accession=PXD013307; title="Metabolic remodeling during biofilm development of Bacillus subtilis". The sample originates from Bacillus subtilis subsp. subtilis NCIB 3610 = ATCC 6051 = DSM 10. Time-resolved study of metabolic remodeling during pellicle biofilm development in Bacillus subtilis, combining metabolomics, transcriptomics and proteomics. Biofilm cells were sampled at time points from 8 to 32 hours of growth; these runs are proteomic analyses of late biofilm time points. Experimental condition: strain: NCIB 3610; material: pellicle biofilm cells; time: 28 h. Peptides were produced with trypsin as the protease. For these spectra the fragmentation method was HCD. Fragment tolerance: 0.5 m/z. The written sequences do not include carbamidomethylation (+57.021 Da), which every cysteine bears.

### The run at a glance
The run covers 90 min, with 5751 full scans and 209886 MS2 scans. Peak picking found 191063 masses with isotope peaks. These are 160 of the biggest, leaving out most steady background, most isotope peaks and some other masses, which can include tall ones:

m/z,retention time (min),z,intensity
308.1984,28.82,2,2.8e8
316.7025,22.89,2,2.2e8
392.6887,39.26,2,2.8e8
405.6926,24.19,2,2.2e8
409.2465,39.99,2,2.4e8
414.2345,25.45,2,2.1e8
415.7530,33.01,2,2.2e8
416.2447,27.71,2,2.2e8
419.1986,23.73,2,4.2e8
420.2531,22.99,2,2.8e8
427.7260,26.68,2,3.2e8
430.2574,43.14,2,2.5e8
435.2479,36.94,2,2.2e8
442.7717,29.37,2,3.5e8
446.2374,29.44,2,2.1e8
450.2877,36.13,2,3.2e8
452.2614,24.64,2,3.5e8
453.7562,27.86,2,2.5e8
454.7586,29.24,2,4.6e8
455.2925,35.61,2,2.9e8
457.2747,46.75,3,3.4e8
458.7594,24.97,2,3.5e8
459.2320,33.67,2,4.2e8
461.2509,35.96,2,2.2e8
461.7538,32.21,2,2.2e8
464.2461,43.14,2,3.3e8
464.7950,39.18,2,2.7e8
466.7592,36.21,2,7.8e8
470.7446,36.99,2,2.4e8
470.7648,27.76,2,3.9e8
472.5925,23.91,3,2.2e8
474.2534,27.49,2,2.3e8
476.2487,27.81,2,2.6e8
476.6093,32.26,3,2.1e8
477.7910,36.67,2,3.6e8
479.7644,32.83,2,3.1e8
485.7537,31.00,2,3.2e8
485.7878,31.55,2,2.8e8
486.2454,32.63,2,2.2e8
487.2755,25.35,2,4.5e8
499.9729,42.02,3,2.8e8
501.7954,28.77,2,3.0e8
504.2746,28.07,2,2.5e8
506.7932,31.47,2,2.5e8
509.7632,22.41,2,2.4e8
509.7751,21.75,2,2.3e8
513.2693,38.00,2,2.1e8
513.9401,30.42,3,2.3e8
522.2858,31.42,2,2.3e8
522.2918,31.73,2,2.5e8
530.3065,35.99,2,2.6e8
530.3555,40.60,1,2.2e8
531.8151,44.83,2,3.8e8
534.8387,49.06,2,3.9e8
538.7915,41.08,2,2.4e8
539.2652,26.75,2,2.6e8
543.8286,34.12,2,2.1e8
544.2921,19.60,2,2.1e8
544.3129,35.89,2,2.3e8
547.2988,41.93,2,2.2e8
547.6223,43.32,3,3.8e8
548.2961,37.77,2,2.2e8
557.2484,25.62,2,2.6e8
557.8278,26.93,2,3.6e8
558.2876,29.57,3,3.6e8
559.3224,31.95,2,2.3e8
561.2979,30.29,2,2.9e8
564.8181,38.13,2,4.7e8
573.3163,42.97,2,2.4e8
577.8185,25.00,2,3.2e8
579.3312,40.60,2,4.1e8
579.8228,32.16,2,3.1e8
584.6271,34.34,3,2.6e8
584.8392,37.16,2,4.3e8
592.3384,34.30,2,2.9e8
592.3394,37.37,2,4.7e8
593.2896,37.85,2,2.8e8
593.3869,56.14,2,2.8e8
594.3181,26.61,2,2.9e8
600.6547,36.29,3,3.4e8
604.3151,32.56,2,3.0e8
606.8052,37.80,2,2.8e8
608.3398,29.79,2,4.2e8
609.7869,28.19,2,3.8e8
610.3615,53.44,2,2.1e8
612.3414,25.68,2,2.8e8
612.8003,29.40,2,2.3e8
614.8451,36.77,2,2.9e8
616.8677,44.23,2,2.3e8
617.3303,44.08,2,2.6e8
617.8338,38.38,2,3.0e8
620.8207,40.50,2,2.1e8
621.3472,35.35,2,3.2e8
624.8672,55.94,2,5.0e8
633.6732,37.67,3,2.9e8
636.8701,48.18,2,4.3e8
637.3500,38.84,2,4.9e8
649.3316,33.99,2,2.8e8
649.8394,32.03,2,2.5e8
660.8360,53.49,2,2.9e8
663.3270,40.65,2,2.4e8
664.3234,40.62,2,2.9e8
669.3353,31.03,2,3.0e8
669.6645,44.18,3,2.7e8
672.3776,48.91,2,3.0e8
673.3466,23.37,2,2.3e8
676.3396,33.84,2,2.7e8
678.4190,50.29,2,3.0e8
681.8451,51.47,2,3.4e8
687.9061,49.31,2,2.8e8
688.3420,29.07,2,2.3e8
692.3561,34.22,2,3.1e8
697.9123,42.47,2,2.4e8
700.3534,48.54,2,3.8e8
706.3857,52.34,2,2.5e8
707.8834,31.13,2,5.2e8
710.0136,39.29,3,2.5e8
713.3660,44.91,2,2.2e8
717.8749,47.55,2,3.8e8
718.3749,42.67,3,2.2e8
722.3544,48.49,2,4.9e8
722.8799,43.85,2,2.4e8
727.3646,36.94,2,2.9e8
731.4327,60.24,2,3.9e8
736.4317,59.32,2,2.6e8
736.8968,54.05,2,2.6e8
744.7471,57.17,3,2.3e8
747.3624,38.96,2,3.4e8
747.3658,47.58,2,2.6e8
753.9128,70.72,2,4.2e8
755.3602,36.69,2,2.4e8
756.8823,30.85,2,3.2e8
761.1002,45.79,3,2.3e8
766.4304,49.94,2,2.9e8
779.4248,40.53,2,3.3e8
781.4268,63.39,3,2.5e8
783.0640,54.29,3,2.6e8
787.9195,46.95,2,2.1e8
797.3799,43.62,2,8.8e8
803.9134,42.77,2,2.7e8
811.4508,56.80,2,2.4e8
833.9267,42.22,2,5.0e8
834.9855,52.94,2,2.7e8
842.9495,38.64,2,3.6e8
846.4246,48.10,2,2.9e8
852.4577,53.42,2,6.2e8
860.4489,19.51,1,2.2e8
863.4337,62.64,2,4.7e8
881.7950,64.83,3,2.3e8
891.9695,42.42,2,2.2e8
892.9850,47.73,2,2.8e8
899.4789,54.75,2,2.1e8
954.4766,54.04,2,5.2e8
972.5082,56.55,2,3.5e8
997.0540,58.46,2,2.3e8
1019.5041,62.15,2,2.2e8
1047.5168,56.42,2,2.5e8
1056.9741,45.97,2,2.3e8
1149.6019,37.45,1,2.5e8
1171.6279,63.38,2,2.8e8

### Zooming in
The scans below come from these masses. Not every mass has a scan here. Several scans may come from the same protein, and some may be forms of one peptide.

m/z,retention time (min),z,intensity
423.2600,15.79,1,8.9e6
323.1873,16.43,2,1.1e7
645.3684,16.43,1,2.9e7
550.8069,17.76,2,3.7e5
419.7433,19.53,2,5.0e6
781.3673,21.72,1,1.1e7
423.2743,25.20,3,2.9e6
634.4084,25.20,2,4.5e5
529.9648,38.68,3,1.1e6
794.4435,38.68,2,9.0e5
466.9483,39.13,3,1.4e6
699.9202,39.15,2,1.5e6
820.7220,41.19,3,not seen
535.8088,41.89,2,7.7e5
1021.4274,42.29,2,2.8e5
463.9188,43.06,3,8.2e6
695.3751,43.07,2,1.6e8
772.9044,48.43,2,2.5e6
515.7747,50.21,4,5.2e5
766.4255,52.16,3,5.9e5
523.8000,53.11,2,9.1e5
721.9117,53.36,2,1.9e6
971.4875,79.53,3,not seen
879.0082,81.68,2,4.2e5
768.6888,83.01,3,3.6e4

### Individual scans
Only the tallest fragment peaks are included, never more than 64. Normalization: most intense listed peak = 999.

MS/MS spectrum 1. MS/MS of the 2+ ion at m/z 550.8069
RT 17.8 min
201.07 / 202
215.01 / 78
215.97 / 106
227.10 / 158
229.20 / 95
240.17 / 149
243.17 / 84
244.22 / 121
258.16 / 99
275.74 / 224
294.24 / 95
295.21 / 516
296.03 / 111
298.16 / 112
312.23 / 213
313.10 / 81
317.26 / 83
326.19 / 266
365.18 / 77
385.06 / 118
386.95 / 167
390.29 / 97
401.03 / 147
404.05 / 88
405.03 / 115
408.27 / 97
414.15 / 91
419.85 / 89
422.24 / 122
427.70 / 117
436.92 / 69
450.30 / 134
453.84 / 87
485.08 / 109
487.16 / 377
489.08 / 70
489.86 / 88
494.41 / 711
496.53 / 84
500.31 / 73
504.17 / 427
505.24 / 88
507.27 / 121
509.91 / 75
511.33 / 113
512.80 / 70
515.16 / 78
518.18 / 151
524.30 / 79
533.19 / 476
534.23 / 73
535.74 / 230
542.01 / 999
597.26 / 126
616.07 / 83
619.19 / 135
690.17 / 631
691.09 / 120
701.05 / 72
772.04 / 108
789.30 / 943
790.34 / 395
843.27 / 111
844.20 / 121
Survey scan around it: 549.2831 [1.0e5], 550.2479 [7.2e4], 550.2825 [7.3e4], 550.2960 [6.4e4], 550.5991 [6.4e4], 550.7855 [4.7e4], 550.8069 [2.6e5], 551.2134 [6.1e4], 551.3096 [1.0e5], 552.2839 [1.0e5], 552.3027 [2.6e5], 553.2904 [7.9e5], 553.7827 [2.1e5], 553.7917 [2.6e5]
Ion assignments: 504.17 is y5+, 619.19 is y6+, 690.17 is y7+, 789.30 is y8+, 494.41 is y9++, 312.23 is b2+, 597.26 is b5+, 487.16 is y5-NH3+, 294.24 is b2-H2O+, 295.21 is b2-NH3+, 542.01 is precursor-H2O++, 505.24 is y5+ isotope, 691.09 is y7+ isotope, 790.34 is y8+ isotope
Potential peptides:
* LK(but)VADNSGAR	strong

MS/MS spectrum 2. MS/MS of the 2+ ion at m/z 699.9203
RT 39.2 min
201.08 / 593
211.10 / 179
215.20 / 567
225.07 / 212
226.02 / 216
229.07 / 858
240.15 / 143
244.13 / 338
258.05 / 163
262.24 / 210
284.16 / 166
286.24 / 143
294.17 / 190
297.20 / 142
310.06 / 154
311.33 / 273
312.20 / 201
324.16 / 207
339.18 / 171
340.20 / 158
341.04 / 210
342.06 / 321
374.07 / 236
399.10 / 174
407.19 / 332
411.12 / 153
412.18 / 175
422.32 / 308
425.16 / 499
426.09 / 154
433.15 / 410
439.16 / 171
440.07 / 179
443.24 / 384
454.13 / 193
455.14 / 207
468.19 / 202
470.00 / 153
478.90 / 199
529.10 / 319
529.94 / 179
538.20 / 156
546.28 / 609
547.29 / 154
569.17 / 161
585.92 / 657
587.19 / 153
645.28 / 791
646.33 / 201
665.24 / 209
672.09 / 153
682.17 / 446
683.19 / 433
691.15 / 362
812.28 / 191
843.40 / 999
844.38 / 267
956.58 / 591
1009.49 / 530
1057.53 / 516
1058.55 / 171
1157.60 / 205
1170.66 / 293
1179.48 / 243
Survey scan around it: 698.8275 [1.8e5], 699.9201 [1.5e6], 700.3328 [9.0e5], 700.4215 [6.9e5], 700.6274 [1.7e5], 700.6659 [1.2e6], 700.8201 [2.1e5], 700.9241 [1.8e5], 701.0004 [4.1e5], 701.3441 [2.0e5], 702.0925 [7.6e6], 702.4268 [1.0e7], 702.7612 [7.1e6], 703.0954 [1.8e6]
Ion assignments: 433.15 is y5+, 546.28 is y6+, 645.28 is y7+, 843.40 is y8+, 422.32 is y8++, 956.58 is y9+, 478.90 is y9++, 1057.53 is y10+, 1170.66 is y11+, 585.92 is y11++, 229.07 is b2+, 342.06 is b3+, 443.24 is b4+, 211.10 is b2-H2O+, 324.16 is b3-H2O+, 425.16 is b4-H2O+, 538.20 is b5-H2O+, 201.08 is a2+, 691.15 is precursor-H2O++, 426.09 is b4-H2O+ isotope, 547.29 is y6+ isotope, 646.33 is y7+ isotope, 844.38 is y8+ isotope, 1058.55 is y10+ isotope
Potential peptides:
* EVLTIK(but)VLGGSGR	moderate

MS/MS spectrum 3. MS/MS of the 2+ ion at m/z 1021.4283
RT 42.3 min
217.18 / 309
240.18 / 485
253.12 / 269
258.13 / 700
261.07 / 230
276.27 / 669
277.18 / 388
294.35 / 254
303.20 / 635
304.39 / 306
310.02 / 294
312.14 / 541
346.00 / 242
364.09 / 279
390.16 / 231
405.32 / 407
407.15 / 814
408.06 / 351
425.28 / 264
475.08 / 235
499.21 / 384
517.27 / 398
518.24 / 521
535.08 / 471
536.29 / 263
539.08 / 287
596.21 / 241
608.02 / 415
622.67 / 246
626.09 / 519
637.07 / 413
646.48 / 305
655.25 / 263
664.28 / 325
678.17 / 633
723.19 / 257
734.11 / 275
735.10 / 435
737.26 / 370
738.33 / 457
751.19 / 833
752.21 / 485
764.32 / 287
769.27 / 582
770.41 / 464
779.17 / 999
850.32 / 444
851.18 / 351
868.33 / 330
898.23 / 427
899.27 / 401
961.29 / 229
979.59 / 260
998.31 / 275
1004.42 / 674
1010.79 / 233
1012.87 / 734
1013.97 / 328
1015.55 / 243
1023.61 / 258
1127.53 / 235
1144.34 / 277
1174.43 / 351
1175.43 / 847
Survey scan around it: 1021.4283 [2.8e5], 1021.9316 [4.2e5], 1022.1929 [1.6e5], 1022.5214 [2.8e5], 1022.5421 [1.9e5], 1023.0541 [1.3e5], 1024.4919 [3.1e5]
Ion assignments: 276.27 is y2+, 407.15 is y3+, 535.08 is y4+, 664.28 is y5+, 898.23 is y7+, 1174.43 is y9+, 346.00 is b3+, 517.27 is b5+, 769.27 is b7+, 868.33 is b8+, 1015.55 is b9+, 1144.34 is b10+, 390.16 is y3-NH3+, 751.19 is b7-H2O+, 998.31 is b9-NH3+, 1127.53 is b10-NH3+, 752.21 is b7-H2O+ isotope
Potential peptides:
* ETDNGHDVFESFEQMEK	very strong

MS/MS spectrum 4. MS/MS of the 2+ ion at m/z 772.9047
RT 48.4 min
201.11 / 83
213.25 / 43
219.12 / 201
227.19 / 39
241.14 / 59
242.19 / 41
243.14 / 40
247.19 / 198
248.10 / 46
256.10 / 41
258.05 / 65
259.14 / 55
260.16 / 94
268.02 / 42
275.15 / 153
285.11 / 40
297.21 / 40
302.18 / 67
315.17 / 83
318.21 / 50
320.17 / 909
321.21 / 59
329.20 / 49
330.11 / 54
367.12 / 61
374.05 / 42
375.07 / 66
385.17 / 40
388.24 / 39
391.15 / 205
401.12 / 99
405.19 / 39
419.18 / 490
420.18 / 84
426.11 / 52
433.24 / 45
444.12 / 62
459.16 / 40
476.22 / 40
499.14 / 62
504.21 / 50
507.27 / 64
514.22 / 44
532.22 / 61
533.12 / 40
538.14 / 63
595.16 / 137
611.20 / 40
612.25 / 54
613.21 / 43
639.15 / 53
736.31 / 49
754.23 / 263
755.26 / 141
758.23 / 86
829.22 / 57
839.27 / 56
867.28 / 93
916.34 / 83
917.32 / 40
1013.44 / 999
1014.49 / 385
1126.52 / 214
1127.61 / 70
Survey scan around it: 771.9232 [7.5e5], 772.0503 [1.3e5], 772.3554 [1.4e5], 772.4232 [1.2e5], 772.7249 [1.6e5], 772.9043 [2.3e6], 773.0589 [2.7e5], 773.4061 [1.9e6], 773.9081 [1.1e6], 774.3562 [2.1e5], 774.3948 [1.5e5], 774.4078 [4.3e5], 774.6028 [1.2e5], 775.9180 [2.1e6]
Ion assignments: 260.16 is y2+, 375.07 is y3+, 538.14 is y4+, 595.16 is y5+, 758.23 is y6+, 916.34 is y8+, 1013.44 is y9+, 507.27 is y9++, 1126.52 is y10+, 320.17 is b3+, 419.18 is b4+, 532.22 is b5+, 302.18 is b3-H2O+, 401.12 is b4-H2O+, 514.22 is b5-H2O+, 391.15 is a4+, 504.21 is a5+, 420.18 is b4+ isotope, 917.32 is y8+ isotope, 1014.49 is y9+ isotope, 1127.61 is y10+ isotope
Potential peptides:
* TAFVIPSAYGYDIK	very strong

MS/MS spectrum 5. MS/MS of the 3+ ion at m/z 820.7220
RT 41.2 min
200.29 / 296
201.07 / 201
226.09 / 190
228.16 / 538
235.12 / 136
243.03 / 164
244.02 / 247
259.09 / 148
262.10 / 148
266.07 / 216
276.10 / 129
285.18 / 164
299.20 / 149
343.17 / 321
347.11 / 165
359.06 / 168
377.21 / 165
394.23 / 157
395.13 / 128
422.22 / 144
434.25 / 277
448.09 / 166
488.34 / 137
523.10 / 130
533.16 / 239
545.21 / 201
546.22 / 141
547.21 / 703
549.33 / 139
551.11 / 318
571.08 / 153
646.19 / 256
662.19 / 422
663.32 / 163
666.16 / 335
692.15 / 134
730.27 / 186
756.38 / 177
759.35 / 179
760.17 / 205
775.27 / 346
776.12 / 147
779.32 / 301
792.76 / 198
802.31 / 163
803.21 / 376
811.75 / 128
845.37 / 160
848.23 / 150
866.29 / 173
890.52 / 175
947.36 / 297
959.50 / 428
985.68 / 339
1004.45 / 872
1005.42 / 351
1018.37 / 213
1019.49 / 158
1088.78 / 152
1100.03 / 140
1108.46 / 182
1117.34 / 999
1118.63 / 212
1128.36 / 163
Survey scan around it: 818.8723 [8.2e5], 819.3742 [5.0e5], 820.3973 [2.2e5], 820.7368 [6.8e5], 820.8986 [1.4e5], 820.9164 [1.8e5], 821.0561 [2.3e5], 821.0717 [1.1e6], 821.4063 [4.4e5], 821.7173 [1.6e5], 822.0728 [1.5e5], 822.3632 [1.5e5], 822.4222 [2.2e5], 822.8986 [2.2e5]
Ion assignments: 262.10 is y2+, 533.16 is y4+, 646.19 is y5+, 759.35 is y6+, 1018.37 is y8+, 545.21 is y9++, 244.02 is b2+, 359.06 is b3+, 666.16 is b6+, 779.32 is b7+, 866.29 is b8+, 1128.36 is b10+, 792.76 is b14-H2O++, 1100.03 is b19++ or y19-H2O++, 1019.49 is y8+ isotope
Potential peptides:
* RSDGSYISFDENACVIIRDDK	very strong

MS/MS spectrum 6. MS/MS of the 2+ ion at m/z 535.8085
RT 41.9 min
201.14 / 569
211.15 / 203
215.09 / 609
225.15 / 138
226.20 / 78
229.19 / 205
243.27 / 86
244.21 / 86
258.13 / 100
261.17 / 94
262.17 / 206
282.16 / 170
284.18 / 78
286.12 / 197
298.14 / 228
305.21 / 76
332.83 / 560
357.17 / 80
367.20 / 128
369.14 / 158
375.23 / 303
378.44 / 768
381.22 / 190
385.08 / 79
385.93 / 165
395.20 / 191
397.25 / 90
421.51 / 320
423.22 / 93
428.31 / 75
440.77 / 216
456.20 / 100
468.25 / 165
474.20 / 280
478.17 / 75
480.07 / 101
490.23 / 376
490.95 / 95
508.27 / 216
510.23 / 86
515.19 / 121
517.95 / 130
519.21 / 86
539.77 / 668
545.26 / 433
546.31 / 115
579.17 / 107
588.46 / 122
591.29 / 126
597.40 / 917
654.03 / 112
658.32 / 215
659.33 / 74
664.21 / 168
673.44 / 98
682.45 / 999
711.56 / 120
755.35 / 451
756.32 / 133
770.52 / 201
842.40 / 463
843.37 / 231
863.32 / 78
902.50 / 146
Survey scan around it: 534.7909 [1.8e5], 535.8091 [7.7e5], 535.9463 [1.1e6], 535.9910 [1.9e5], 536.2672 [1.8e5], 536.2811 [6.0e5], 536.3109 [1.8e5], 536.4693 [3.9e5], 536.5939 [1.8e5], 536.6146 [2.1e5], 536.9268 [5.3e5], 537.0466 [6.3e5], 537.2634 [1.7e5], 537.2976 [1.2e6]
Ion assignments: 262.17 is y2+, 375.23 is y3+, 474.20 is y4+, 545.26 is y5+, 658.32 is y6+, 755.35 is y7+, 378.44 is y7++, 842.40 is y8+, 229.19 is b2+, 597.40 is b6+, 357.17 is y3-H2O+, 456.20 is y4-H2O+, 211.15 is b2-H2O+, 298.14 is b3-H2O+, 395.20 is b4-H2O+, 508.27 is b5-H2O+, 579.17 is b6-H2O+, 201.14 is a2+, 385.08 is a4+, 546.31 is y5+ isotope, 659.33 is y6+ isotope, 756.32 is y7+ isotope, 843.37 is y8+ isotope
Potential peptides:
* EVSPLAVIDK	very strong

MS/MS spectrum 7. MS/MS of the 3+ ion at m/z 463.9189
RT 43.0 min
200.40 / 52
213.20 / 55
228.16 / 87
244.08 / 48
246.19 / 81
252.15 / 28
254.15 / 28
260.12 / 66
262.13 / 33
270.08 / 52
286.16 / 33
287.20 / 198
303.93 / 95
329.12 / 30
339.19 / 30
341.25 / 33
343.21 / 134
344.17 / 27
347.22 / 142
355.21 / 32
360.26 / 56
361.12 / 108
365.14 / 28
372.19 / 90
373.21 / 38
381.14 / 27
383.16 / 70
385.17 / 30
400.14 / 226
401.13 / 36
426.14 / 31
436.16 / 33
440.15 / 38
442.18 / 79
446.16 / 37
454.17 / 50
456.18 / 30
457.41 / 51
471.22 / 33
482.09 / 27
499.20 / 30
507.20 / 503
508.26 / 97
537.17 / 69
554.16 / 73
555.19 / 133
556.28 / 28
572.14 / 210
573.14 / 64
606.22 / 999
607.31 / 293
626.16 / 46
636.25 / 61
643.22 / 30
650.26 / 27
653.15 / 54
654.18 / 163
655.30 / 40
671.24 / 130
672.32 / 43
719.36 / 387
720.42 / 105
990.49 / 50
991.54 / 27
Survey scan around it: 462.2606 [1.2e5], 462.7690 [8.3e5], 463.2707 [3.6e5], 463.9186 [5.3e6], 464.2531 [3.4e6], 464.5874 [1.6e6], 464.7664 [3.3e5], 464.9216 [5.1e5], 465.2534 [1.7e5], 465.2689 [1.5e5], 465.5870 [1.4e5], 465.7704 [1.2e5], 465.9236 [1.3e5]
Ion assignments: 246.19 is y2+, 347.22 is y3+, 507.20 is y4+, 606.22 is y5+, 303.93 is y5++, 719.36 is y6+, 360.26 is y6++, 990.49 is y9+, 400.14 is b4+, 572.14 is b6+, 671.24 is b7+, 442.18 is b9++, 228.16 is y2-H2O+, 329.12 is y3-H2O+, 270.08 is b3-NH3+, 383.16 is b4-NH3+, 440.15 is b5-NH3+, 554.16 is b6-H2O+, 555.19 is b6-NH3+, 372.19 is a4+, 401.13 is b4+ isotope, 508.26 is y4+ isotope, 556.28 is b6-NH3+ isotope, 573.14 is b6+ isotope, 607.31 is y5+ isotope, 672.32 is b7+ isotope, 720.42 is y6+ isotope, 991.54 is y9+ isotope
Potential peptides:
* TANIGDVIVCTVK	very strong

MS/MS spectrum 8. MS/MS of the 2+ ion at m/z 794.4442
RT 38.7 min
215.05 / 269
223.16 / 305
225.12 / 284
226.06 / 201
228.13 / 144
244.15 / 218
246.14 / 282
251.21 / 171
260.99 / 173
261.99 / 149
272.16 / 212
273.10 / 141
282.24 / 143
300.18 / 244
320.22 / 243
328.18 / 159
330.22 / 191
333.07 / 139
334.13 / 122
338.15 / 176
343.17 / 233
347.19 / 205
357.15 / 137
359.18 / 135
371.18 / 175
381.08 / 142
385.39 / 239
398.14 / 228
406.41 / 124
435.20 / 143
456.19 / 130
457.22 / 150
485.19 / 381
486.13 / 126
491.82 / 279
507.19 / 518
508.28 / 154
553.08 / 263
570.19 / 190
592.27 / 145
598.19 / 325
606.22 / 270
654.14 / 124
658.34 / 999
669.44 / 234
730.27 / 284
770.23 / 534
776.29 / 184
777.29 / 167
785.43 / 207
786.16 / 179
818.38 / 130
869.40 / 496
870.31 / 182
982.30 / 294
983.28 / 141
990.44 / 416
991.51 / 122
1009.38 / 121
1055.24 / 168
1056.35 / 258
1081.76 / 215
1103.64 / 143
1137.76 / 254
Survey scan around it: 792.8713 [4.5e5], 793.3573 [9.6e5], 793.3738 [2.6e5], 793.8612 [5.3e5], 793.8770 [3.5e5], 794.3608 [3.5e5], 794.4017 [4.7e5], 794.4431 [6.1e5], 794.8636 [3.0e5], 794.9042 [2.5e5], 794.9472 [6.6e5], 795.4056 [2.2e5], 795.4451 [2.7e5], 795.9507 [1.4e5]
Compared with scan 7, this peptide measures about 198.14 Da heavier. Shared peaks include scan 7's y2+, y3+, y4+, y5+ and y9+. Shifted by that mass: scan 7's b4+ to 598.19 (b5+ here), b6+ to 770.23 (b7+ here), b7+ to 869.40 (b8+ here).
Ion assignments: 246.14 is y2+, 347.19 is y3+, 507.19 is y4+, 606.22 is y5+, 818.38 is y7+, 990.44 is y9+, 1103.64 is y10+, 300.18 is b2+, 371.18 is b3+, 485.19 is b4+, 598.19 is b5+, 770.23 is b7+, 869.40 is b8+, 228.13 is y2-H2O+, 272.16 is a2+, 343.17 is a3+, 457.22 is a4+, 570.19 is a5+, 785.43 is precursor-H2O++, 486.13 is b4+ isotope, 508.28 is y4+ isotope, 870.31 is b8+ isotope, 991.51 is y9+ isotope
Potential peptides:
* K(but)TANIGDVIVCTVK	moderate

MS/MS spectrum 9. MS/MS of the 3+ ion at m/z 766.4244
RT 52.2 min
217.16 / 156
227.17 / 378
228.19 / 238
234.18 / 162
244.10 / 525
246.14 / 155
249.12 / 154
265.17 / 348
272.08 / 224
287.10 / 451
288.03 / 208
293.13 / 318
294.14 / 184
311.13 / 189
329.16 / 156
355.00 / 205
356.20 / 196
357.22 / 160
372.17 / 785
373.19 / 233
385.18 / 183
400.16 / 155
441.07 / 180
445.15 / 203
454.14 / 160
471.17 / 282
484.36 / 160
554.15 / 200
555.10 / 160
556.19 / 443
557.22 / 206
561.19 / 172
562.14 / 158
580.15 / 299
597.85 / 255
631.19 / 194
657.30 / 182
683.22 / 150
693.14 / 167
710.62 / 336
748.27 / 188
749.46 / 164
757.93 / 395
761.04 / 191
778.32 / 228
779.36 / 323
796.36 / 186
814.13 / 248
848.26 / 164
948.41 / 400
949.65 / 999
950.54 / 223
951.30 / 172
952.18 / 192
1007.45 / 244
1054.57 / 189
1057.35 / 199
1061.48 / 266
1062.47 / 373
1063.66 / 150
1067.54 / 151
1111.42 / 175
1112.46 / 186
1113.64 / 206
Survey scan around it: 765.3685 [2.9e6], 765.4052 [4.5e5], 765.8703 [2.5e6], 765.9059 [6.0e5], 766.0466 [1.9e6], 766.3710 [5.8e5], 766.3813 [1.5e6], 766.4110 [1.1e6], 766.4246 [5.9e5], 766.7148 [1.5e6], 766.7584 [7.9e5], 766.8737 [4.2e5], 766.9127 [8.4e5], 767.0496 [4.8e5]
Ion assignments: no assignments
Potential peptides: none found

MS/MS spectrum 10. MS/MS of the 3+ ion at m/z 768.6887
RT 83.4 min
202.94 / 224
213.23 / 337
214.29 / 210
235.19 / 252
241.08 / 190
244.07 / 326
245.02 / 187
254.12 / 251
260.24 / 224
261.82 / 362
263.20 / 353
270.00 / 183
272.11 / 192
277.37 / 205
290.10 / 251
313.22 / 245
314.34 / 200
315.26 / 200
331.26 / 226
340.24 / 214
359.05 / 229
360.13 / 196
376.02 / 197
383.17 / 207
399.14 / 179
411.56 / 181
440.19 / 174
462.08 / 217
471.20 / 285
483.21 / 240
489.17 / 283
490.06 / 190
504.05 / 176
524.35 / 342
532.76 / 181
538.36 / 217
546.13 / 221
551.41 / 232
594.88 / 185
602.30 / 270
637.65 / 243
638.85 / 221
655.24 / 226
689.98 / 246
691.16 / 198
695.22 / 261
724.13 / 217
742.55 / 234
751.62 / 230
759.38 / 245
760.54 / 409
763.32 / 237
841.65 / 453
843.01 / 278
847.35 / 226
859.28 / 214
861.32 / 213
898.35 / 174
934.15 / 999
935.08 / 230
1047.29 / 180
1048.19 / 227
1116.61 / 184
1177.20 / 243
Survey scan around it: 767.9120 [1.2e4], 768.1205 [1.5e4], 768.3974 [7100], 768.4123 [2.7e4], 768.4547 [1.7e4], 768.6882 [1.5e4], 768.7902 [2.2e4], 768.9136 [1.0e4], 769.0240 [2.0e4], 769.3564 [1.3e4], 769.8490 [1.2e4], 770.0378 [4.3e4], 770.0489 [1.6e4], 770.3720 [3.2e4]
Compared with scan 5, the neutral mass is about 156.10 Da lighter. Recurring here: scan 5's y2+ and y6+. Shifted by that mass: scan 5's b3+ to 202.94 (b2+ here).
Ion assignments: 261.82 is y2+, 759.38 is y6+, 602.30 is y10++, 841.65 is y14++, 898.35 is y15++, 202.94 is b2+, 260.24 is b3+, 551.41 is b10++, 244.07 is y2-H2O+, 724.13 is b13++ or y12++
Potential peptides:
* SDGSYISFDENACVIIRDDK	strong

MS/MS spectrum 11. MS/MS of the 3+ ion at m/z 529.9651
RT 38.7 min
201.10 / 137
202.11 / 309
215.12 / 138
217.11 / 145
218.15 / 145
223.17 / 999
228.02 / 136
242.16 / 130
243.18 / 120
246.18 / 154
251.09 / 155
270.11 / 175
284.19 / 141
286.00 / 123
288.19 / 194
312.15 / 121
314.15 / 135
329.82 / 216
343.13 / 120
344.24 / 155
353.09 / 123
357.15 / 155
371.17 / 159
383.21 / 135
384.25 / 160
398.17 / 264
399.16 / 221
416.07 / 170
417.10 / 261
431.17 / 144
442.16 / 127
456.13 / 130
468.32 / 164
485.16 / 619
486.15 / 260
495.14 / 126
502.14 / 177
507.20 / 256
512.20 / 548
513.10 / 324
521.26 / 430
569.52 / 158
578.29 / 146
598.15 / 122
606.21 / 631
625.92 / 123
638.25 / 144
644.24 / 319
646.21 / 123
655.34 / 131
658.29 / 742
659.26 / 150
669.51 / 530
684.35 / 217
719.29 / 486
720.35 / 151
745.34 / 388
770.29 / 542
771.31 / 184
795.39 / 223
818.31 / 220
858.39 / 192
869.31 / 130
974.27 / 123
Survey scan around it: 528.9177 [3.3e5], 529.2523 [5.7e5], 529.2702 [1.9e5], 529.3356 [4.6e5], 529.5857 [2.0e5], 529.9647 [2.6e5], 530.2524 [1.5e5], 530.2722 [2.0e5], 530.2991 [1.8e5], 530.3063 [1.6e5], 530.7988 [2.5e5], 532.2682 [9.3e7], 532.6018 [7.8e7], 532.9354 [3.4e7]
Relative to scan 7, this peptide measures about 198.14 Da heavier. Shared peaks include that scan's y2+, y4+, y5+ and y6+. Shifted by that mass: scan 7's b6+ to 770.29 (b7+ here), b7+ to 869.31 (b8+ here).
Ion assignments: 246.18 is y2+, 507.20 is y4+, 606.21 is y5+, 719.29 is y6+, 818.31 is y7+, 371.17 is b3+, 485.16 is b4+, 655.34 is b6+, 770.29 is b7+, 869.31 is b8+, 353.09 is b3-H2O+, 638.25 is b6-NH3+, 343.13 is a3+, 486.15 is b4+ isotope, 720.35 is y6+ isotope, 771.31 is b7+ isotope
Potential peptides:
* K(but)TANIGDVIVCTVK	strong

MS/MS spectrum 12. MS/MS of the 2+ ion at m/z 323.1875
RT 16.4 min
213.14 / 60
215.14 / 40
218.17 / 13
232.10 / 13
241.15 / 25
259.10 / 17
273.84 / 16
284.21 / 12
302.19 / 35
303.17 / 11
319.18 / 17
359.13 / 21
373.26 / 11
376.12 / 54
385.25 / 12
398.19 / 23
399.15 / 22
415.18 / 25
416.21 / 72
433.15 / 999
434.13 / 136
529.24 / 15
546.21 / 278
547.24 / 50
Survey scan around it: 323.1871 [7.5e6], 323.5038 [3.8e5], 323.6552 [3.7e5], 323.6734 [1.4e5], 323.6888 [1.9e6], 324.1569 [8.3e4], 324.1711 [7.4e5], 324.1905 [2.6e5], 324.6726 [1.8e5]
Ion assignments: 232.10 is y2+, 376.12 is y4+, 433.15 is y5+, 546.21 is y6+, 213.14 is b2+, 215.14 is y2-NH3+, 302.19 is y3-NH3+, 359.13 is y4-NH3+, 415.18 is y5-H2O+, 416.21 is y5-NH3+, 434.13 is y5+ isotope, 547.24 is y6+ isotope
Potential peptides:
* VLGGSGR	very strong

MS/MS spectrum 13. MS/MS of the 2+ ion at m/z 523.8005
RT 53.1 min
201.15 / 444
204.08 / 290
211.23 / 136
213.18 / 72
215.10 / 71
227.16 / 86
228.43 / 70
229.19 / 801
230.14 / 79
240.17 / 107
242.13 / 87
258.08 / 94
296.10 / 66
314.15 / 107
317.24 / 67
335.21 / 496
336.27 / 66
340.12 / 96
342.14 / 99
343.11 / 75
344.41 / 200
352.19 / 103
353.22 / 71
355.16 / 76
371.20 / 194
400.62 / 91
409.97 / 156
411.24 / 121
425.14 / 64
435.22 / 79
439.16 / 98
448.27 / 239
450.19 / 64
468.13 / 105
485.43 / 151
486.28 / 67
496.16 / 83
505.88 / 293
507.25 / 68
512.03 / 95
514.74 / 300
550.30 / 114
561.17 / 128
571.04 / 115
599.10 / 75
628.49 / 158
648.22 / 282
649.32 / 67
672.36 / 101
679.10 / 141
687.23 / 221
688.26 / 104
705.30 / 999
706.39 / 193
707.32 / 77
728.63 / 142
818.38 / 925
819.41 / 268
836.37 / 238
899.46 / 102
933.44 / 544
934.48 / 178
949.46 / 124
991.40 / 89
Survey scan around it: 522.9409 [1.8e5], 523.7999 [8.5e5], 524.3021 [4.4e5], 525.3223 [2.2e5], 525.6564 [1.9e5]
Ion assignments: 204.08 is y2+, 335.21 is y3+, 448.27 is y4+, 561.17 is y5+, 648.22 is y6+, 705.30 is y7+, 818.38 is y8+, 409.97 is y8++, 933.44 is y9+, 229.19 is b2+, 342.14 is b3+, 599.10 is b6+, 317.24 is y3-H2O+, 468.13 is b5-H2O+, 201.15 is a2+, 314.15 is a3+, 371.20 is a4+, 514.74 is precursor-H2O++, 649.32 is y6+ isotope, 706.39 is y7+ isotope, 819.41 is y8+ isotope, 934.48 is y9+ isotope
Potential peptides:
* LDLGSLIMGK	very strong

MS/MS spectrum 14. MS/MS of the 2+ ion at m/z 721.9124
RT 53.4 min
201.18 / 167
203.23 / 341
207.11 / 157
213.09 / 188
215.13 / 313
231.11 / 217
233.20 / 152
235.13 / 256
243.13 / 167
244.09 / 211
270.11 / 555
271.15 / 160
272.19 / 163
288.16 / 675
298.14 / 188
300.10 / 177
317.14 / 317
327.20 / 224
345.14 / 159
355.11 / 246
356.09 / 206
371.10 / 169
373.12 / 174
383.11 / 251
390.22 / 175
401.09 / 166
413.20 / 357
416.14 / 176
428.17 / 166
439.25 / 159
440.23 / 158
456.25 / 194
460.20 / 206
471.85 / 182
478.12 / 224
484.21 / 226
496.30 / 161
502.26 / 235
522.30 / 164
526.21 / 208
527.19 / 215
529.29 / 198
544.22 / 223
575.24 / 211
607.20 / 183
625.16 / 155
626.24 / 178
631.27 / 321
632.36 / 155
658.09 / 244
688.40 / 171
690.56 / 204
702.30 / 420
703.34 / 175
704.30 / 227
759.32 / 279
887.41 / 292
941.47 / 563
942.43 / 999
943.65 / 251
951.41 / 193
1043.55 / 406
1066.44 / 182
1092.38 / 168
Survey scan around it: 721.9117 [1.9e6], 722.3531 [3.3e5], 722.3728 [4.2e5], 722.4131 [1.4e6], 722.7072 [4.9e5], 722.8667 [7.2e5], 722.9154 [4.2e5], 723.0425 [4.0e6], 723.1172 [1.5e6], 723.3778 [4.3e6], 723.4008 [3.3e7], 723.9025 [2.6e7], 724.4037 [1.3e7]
Ion assignments: no assignments
Potential peptides: not identified

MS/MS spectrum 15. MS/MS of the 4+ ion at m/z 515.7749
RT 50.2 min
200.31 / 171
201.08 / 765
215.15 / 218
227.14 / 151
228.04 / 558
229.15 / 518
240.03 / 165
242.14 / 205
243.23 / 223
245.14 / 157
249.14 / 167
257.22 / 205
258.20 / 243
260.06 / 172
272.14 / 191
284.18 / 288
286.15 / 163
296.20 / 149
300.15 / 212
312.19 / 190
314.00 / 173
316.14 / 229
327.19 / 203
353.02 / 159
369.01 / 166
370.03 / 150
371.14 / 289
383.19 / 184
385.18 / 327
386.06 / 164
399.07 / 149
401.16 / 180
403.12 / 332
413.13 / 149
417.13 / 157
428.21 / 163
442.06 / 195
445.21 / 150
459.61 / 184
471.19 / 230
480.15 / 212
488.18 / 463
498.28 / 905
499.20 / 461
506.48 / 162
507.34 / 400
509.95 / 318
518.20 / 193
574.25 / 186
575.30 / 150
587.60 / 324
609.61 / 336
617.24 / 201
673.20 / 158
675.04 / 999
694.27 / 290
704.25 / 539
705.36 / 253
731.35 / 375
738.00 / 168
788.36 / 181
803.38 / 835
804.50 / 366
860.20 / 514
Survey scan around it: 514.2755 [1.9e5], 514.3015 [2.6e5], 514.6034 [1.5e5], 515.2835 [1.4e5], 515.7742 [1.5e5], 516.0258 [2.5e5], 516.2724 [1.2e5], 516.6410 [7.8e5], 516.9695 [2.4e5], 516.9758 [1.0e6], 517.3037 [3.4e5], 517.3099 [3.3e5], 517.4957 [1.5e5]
Ion assignments: 284.18 is y2+, 383.19 is y3+, 788.36 is y6+, 609.61 is y10++, 675.04 is y11++, 731.35 is y12++, 488.18 is y12+++, 860.20 is y15++, 201.08 is a2+
Potential peptides:
* LDLGSLIMGKEDIYEVHK	very strong

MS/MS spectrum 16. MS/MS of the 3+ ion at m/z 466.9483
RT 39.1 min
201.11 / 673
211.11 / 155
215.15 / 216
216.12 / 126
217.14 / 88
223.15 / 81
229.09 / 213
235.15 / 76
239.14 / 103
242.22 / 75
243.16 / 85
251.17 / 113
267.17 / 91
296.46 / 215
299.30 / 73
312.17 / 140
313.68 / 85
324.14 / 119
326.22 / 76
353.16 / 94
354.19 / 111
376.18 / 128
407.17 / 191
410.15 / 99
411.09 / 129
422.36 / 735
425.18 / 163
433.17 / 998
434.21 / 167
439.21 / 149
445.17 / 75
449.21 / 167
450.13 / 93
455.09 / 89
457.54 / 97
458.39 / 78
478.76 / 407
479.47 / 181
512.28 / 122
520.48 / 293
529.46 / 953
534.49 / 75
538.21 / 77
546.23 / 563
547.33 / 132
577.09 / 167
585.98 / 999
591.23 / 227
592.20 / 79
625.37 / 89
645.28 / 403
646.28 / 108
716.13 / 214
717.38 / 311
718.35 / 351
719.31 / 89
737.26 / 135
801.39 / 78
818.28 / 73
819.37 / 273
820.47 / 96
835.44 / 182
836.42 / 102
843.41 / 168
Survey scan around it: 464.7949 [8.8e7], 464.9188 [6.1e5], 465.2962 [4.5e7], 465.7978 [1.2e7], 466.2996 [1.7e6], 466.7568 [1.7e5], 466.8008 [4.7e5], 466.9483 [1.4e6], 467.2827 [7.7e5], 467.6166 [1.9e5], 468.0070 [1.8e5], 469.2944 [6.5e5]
Compared with scan 12, this peptide measures about 753.46 Da heavier. Recurring here: scan 12's y4+, y5+ and y6+.
Ion assignments: 376.18 is y4+, 433.17 is y5+, 546.23 is y6+, 645.28 is y7+, 843.41 is y8+, 422.36 is y8++, 478.76 is y9++, 529.46 is y10++, 585.98 is y11++, 229.09 is b2+, 512.28 is b9++, 324.14 is b3-H2O+, 425.18 is b4-H2O+, 538.21 is b5-H2O+, 835.44 is b7-H2O+, 201.11 is a2+, 434.21 is y5+ isotope, 547.33 is y6+ isotope, 646.28 is y7+ isotope, 836.42 is b7-H2O+ isotope
Potential peptides:
* EVLTIK(but)VLGGSGR	strong

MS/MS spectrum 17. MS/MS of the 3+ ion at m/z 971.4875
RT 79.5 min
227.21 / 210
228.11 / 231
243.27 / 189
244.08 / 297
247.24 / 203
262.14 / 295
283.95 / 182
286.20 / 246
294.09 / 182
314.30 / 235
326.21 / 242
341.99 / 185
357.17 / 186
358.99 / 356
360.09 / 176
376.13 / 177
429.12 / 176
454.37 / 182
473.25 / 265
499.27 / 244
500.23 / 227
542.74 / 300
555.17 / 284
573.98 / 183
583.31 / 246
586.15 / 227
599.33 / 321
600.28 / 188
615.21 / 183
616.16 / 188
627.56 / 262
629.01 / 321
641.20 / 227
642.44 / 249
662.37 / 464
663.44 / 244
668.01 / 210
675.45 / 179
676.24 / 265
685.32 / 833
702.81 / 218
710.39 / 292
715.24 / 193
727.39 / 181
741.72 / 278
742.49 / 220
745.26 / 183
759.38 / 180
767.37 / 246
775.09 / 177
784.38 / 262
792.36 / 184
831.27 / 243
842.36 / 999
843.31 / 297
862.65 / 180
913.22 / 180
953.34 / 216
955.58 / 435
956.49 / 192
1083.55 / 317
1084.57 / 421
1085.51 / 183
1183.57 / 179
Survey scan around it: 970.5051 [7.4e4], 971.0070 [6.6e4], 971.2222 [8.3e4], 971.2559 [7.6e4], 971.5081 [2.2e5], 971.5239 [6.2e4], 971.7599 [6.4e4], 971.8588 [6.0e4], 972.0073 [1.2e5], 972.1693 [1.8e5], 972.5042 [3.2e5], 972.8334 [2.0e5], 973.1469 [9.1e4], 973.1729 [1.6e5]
Ion assignments: no assignments
Potential peptides: no peptide assigned

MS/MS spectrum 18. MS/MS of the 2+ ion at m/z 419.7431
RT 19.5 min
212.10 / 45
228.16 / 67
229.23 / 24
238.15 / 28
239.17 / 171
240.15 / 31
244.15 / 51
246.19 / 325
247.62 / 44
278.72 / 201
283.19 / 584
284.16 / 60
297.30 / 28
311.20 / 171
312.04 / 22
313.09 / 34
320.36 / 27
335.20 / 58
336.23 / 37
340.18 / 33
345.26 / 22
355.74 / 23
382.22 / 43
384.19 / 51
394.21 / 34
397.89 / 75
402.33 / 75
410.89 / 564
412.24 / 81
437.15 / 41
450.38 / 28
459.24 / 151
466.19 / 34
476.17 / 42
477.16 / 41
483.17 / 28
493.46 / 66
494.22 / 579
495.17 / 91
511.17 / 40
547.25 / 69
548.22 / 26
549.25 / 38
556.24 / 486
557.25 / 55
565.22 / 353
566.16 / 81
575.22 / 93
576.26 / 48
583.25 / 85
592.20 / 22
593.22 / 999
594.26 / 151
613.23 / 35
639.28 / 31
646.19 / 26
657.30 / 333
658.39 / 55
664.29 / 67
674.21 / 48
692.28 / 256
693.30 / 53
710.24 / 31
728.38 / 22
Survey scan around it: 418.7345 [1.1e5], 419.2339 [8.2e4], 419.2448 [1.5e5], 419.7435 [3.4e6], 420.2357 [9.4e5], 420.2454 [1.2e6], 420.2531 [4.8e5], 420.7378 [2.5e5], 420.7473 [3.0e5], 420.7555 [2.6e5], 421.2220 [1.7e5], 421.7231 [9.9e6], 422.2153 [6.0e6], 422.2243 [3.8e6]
Ion assignments: no assignments
Potential peptides: unknown

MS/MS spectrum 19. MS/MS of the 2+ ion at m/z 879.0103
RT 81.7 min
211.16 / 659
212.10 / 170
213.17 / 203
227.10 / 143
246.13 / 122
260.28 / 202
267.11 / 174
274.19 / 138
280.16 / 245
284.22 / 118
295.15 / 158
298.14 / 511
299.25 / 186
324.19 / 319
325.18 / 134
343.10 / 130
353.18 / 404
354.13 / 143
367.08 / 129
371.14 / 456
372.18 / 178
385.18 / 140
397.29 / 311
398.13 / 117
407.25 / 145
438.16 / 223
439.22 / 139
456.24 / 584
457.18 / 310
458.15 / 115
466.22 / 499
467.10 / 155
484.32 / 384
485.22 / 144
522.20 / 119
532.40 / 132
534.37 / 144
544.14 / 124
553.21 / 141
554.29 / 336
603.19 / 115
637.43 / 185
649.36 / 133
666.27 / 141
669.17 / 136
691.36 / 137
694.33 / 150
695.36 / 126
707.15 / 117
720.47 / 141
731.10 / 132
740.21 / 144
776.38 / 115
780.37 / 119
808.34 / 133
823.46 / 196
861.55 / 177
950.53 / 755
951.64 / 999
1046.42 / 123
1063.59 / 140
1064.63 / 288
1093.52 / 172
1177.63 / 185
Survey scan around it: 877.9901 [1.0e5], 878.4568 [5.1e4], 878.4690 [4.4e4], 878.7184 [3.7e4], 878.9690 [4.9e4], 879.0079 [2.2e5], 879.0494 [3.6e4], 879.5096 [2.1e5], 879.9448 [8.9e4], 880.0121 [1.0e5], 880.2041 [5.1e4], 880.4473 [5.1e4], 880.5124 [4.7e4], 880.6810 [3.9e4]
Ion assignments: 260.28 is y2+, 407.25 is y3+, 554.29 is y4+, 950.53 is y8+, 1063.59 is y9+, 532.40 is y9++, 637.43 is y11++, 211.16 is b2+, 298.14 is b3+, 484.32 is b4+, 694.33 is b6+, 280.16 is b3-H2O+, 466.22 is b4-H2O+, 456.24 is a4+, 467.10 is b4-H2O+ isotope, 485.22 is b4+ isotope
Potential peptides:
* LPSWPLLPIADFFLK	very strong

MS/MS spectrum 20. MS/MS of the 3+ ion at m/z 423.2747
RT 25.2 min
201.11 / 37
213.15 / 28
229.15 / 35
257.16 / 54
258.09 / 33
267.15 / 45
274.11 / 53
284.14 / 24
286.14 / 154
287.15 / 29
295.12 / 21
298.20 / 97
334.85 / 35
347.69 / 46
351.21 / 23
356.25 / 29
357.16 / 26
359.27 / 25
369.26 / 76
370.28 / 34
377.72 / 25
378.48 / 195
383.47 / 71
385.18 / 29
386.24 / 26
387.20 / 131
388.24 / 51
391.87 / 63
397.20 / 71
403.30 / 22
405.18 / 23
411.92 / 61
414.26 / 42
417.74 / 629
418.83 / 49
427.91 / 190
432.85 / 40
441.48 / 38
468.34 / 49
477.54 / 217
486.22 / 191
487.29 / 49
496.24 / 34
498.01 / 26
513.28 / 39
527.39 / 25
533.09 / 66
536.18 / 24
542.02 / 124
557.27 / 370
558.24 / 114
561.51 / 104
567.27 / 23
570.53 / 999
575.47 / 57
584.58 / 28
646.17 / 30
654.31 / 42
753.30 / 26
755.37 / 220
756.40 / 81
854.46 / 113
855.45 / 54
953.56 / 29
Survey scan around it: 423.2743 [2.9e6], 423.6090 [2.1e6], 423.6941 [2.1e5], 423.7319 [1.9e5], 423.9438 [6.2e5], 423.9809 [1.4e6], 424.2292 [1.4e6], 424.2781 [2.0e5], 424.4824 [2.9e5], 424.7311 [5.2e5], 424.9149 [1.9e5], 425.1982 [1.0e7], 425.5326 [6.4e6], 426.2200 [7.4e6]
Ion assignments: 274.11 is y2+, 387.20 is y3+, 486.22 is y4+, 557.27 is y5+, 755.37 is y6+, 378.48 is y6++, 854.46 is y7+, 427.91 is y7++, 953.56 is y8+, 477.54 is y8++, 542.02 is y9++, 570.53 is y10++, 414.26 is b4+, 513.28 is b5+, 561.51 is y10-H2O++, 487.29 is y4+ isotope, 558.24 is y5+ isotope, 756.40 is y6+ isotope, 855.45 is y7+ isotope
Potential peptides:
* KGEVVK(but)AVIVR	strong

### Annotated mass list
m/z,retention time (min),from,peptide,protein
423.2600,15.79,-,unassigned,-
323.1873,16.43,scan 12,VLGGSGR,rplN
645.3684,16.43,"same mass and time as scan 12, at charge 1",VLGGSGR,rplN
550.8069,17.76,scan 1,LK(but)VADNSGAR,rplN
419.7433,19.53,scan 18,unassigned,-
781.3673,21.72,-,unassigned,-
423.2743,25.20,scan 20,KGEVVK(but)AVIVR,rplN
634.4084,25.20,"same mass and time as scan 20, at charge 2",KGEVVK(but)AVIVR,rplN
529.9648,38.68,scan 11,K(but)TANIGDVIVCTVK,rplN
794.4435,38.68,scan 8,K(but)TANIGDVIVCTVK (uncertain),"rplN, if the peptide is right"
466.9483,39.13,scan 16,EVLTIK(but)VLGGSGR,rplN
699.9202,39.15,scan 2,EVLTIK(but)VLGGSGR (uncertain),"rplN, if the peptide is right"
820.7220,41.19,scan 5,RSDGSYISFDENACVIIRDDK,rplN
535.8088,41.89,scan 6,EVSPLAVIDK,yqkD
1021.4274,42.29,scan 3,ETDNGHDVFESFEQMEK,yqkD
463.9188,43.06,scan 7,TANIGDVIVCTVK,rplN
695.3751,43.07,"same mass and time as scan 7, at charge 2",TANIGDVIVCTVK,rplN
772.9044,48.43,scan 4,TAFVIPSAYGYDIK,yqkD
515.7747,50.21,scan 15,LDLGSLIMGKEDIYEVHK,yddR
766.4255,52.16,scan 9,unassigned,-
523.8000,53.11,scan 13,LDLGSLIMGK,yddR
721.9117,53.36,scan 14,unassigned,-
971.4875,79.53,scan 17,unassigned,-
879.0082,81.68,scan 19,LPSWPLLPIADFFLK,yqkD
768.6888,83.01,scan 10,SDGSYISFDENACVIIRDDK,rplN

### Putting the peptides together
- Scans 1, 5, 7, 10, 11, 12, 16 and 20: 8 peptides of Large ribosomal subunit protein uL14 (rplN, P12875). These scans cover residues 8-44, 54-64 and 71-91 of its 122 residues. Scans 2 and 8 may belong here too.
- Scans 3, 4, 6 and 19: 4 peptides of Uncharacterized protein YqkD (yqkD, P54567). These scans cover residues 41-71, 204-218 and 227-236 of its 305 residues.
- Scans 13 and 15: 2 peptides of UPF0173 protein YddR (yddR, P96655). These scans cover residues 188-205 of its 254 residues.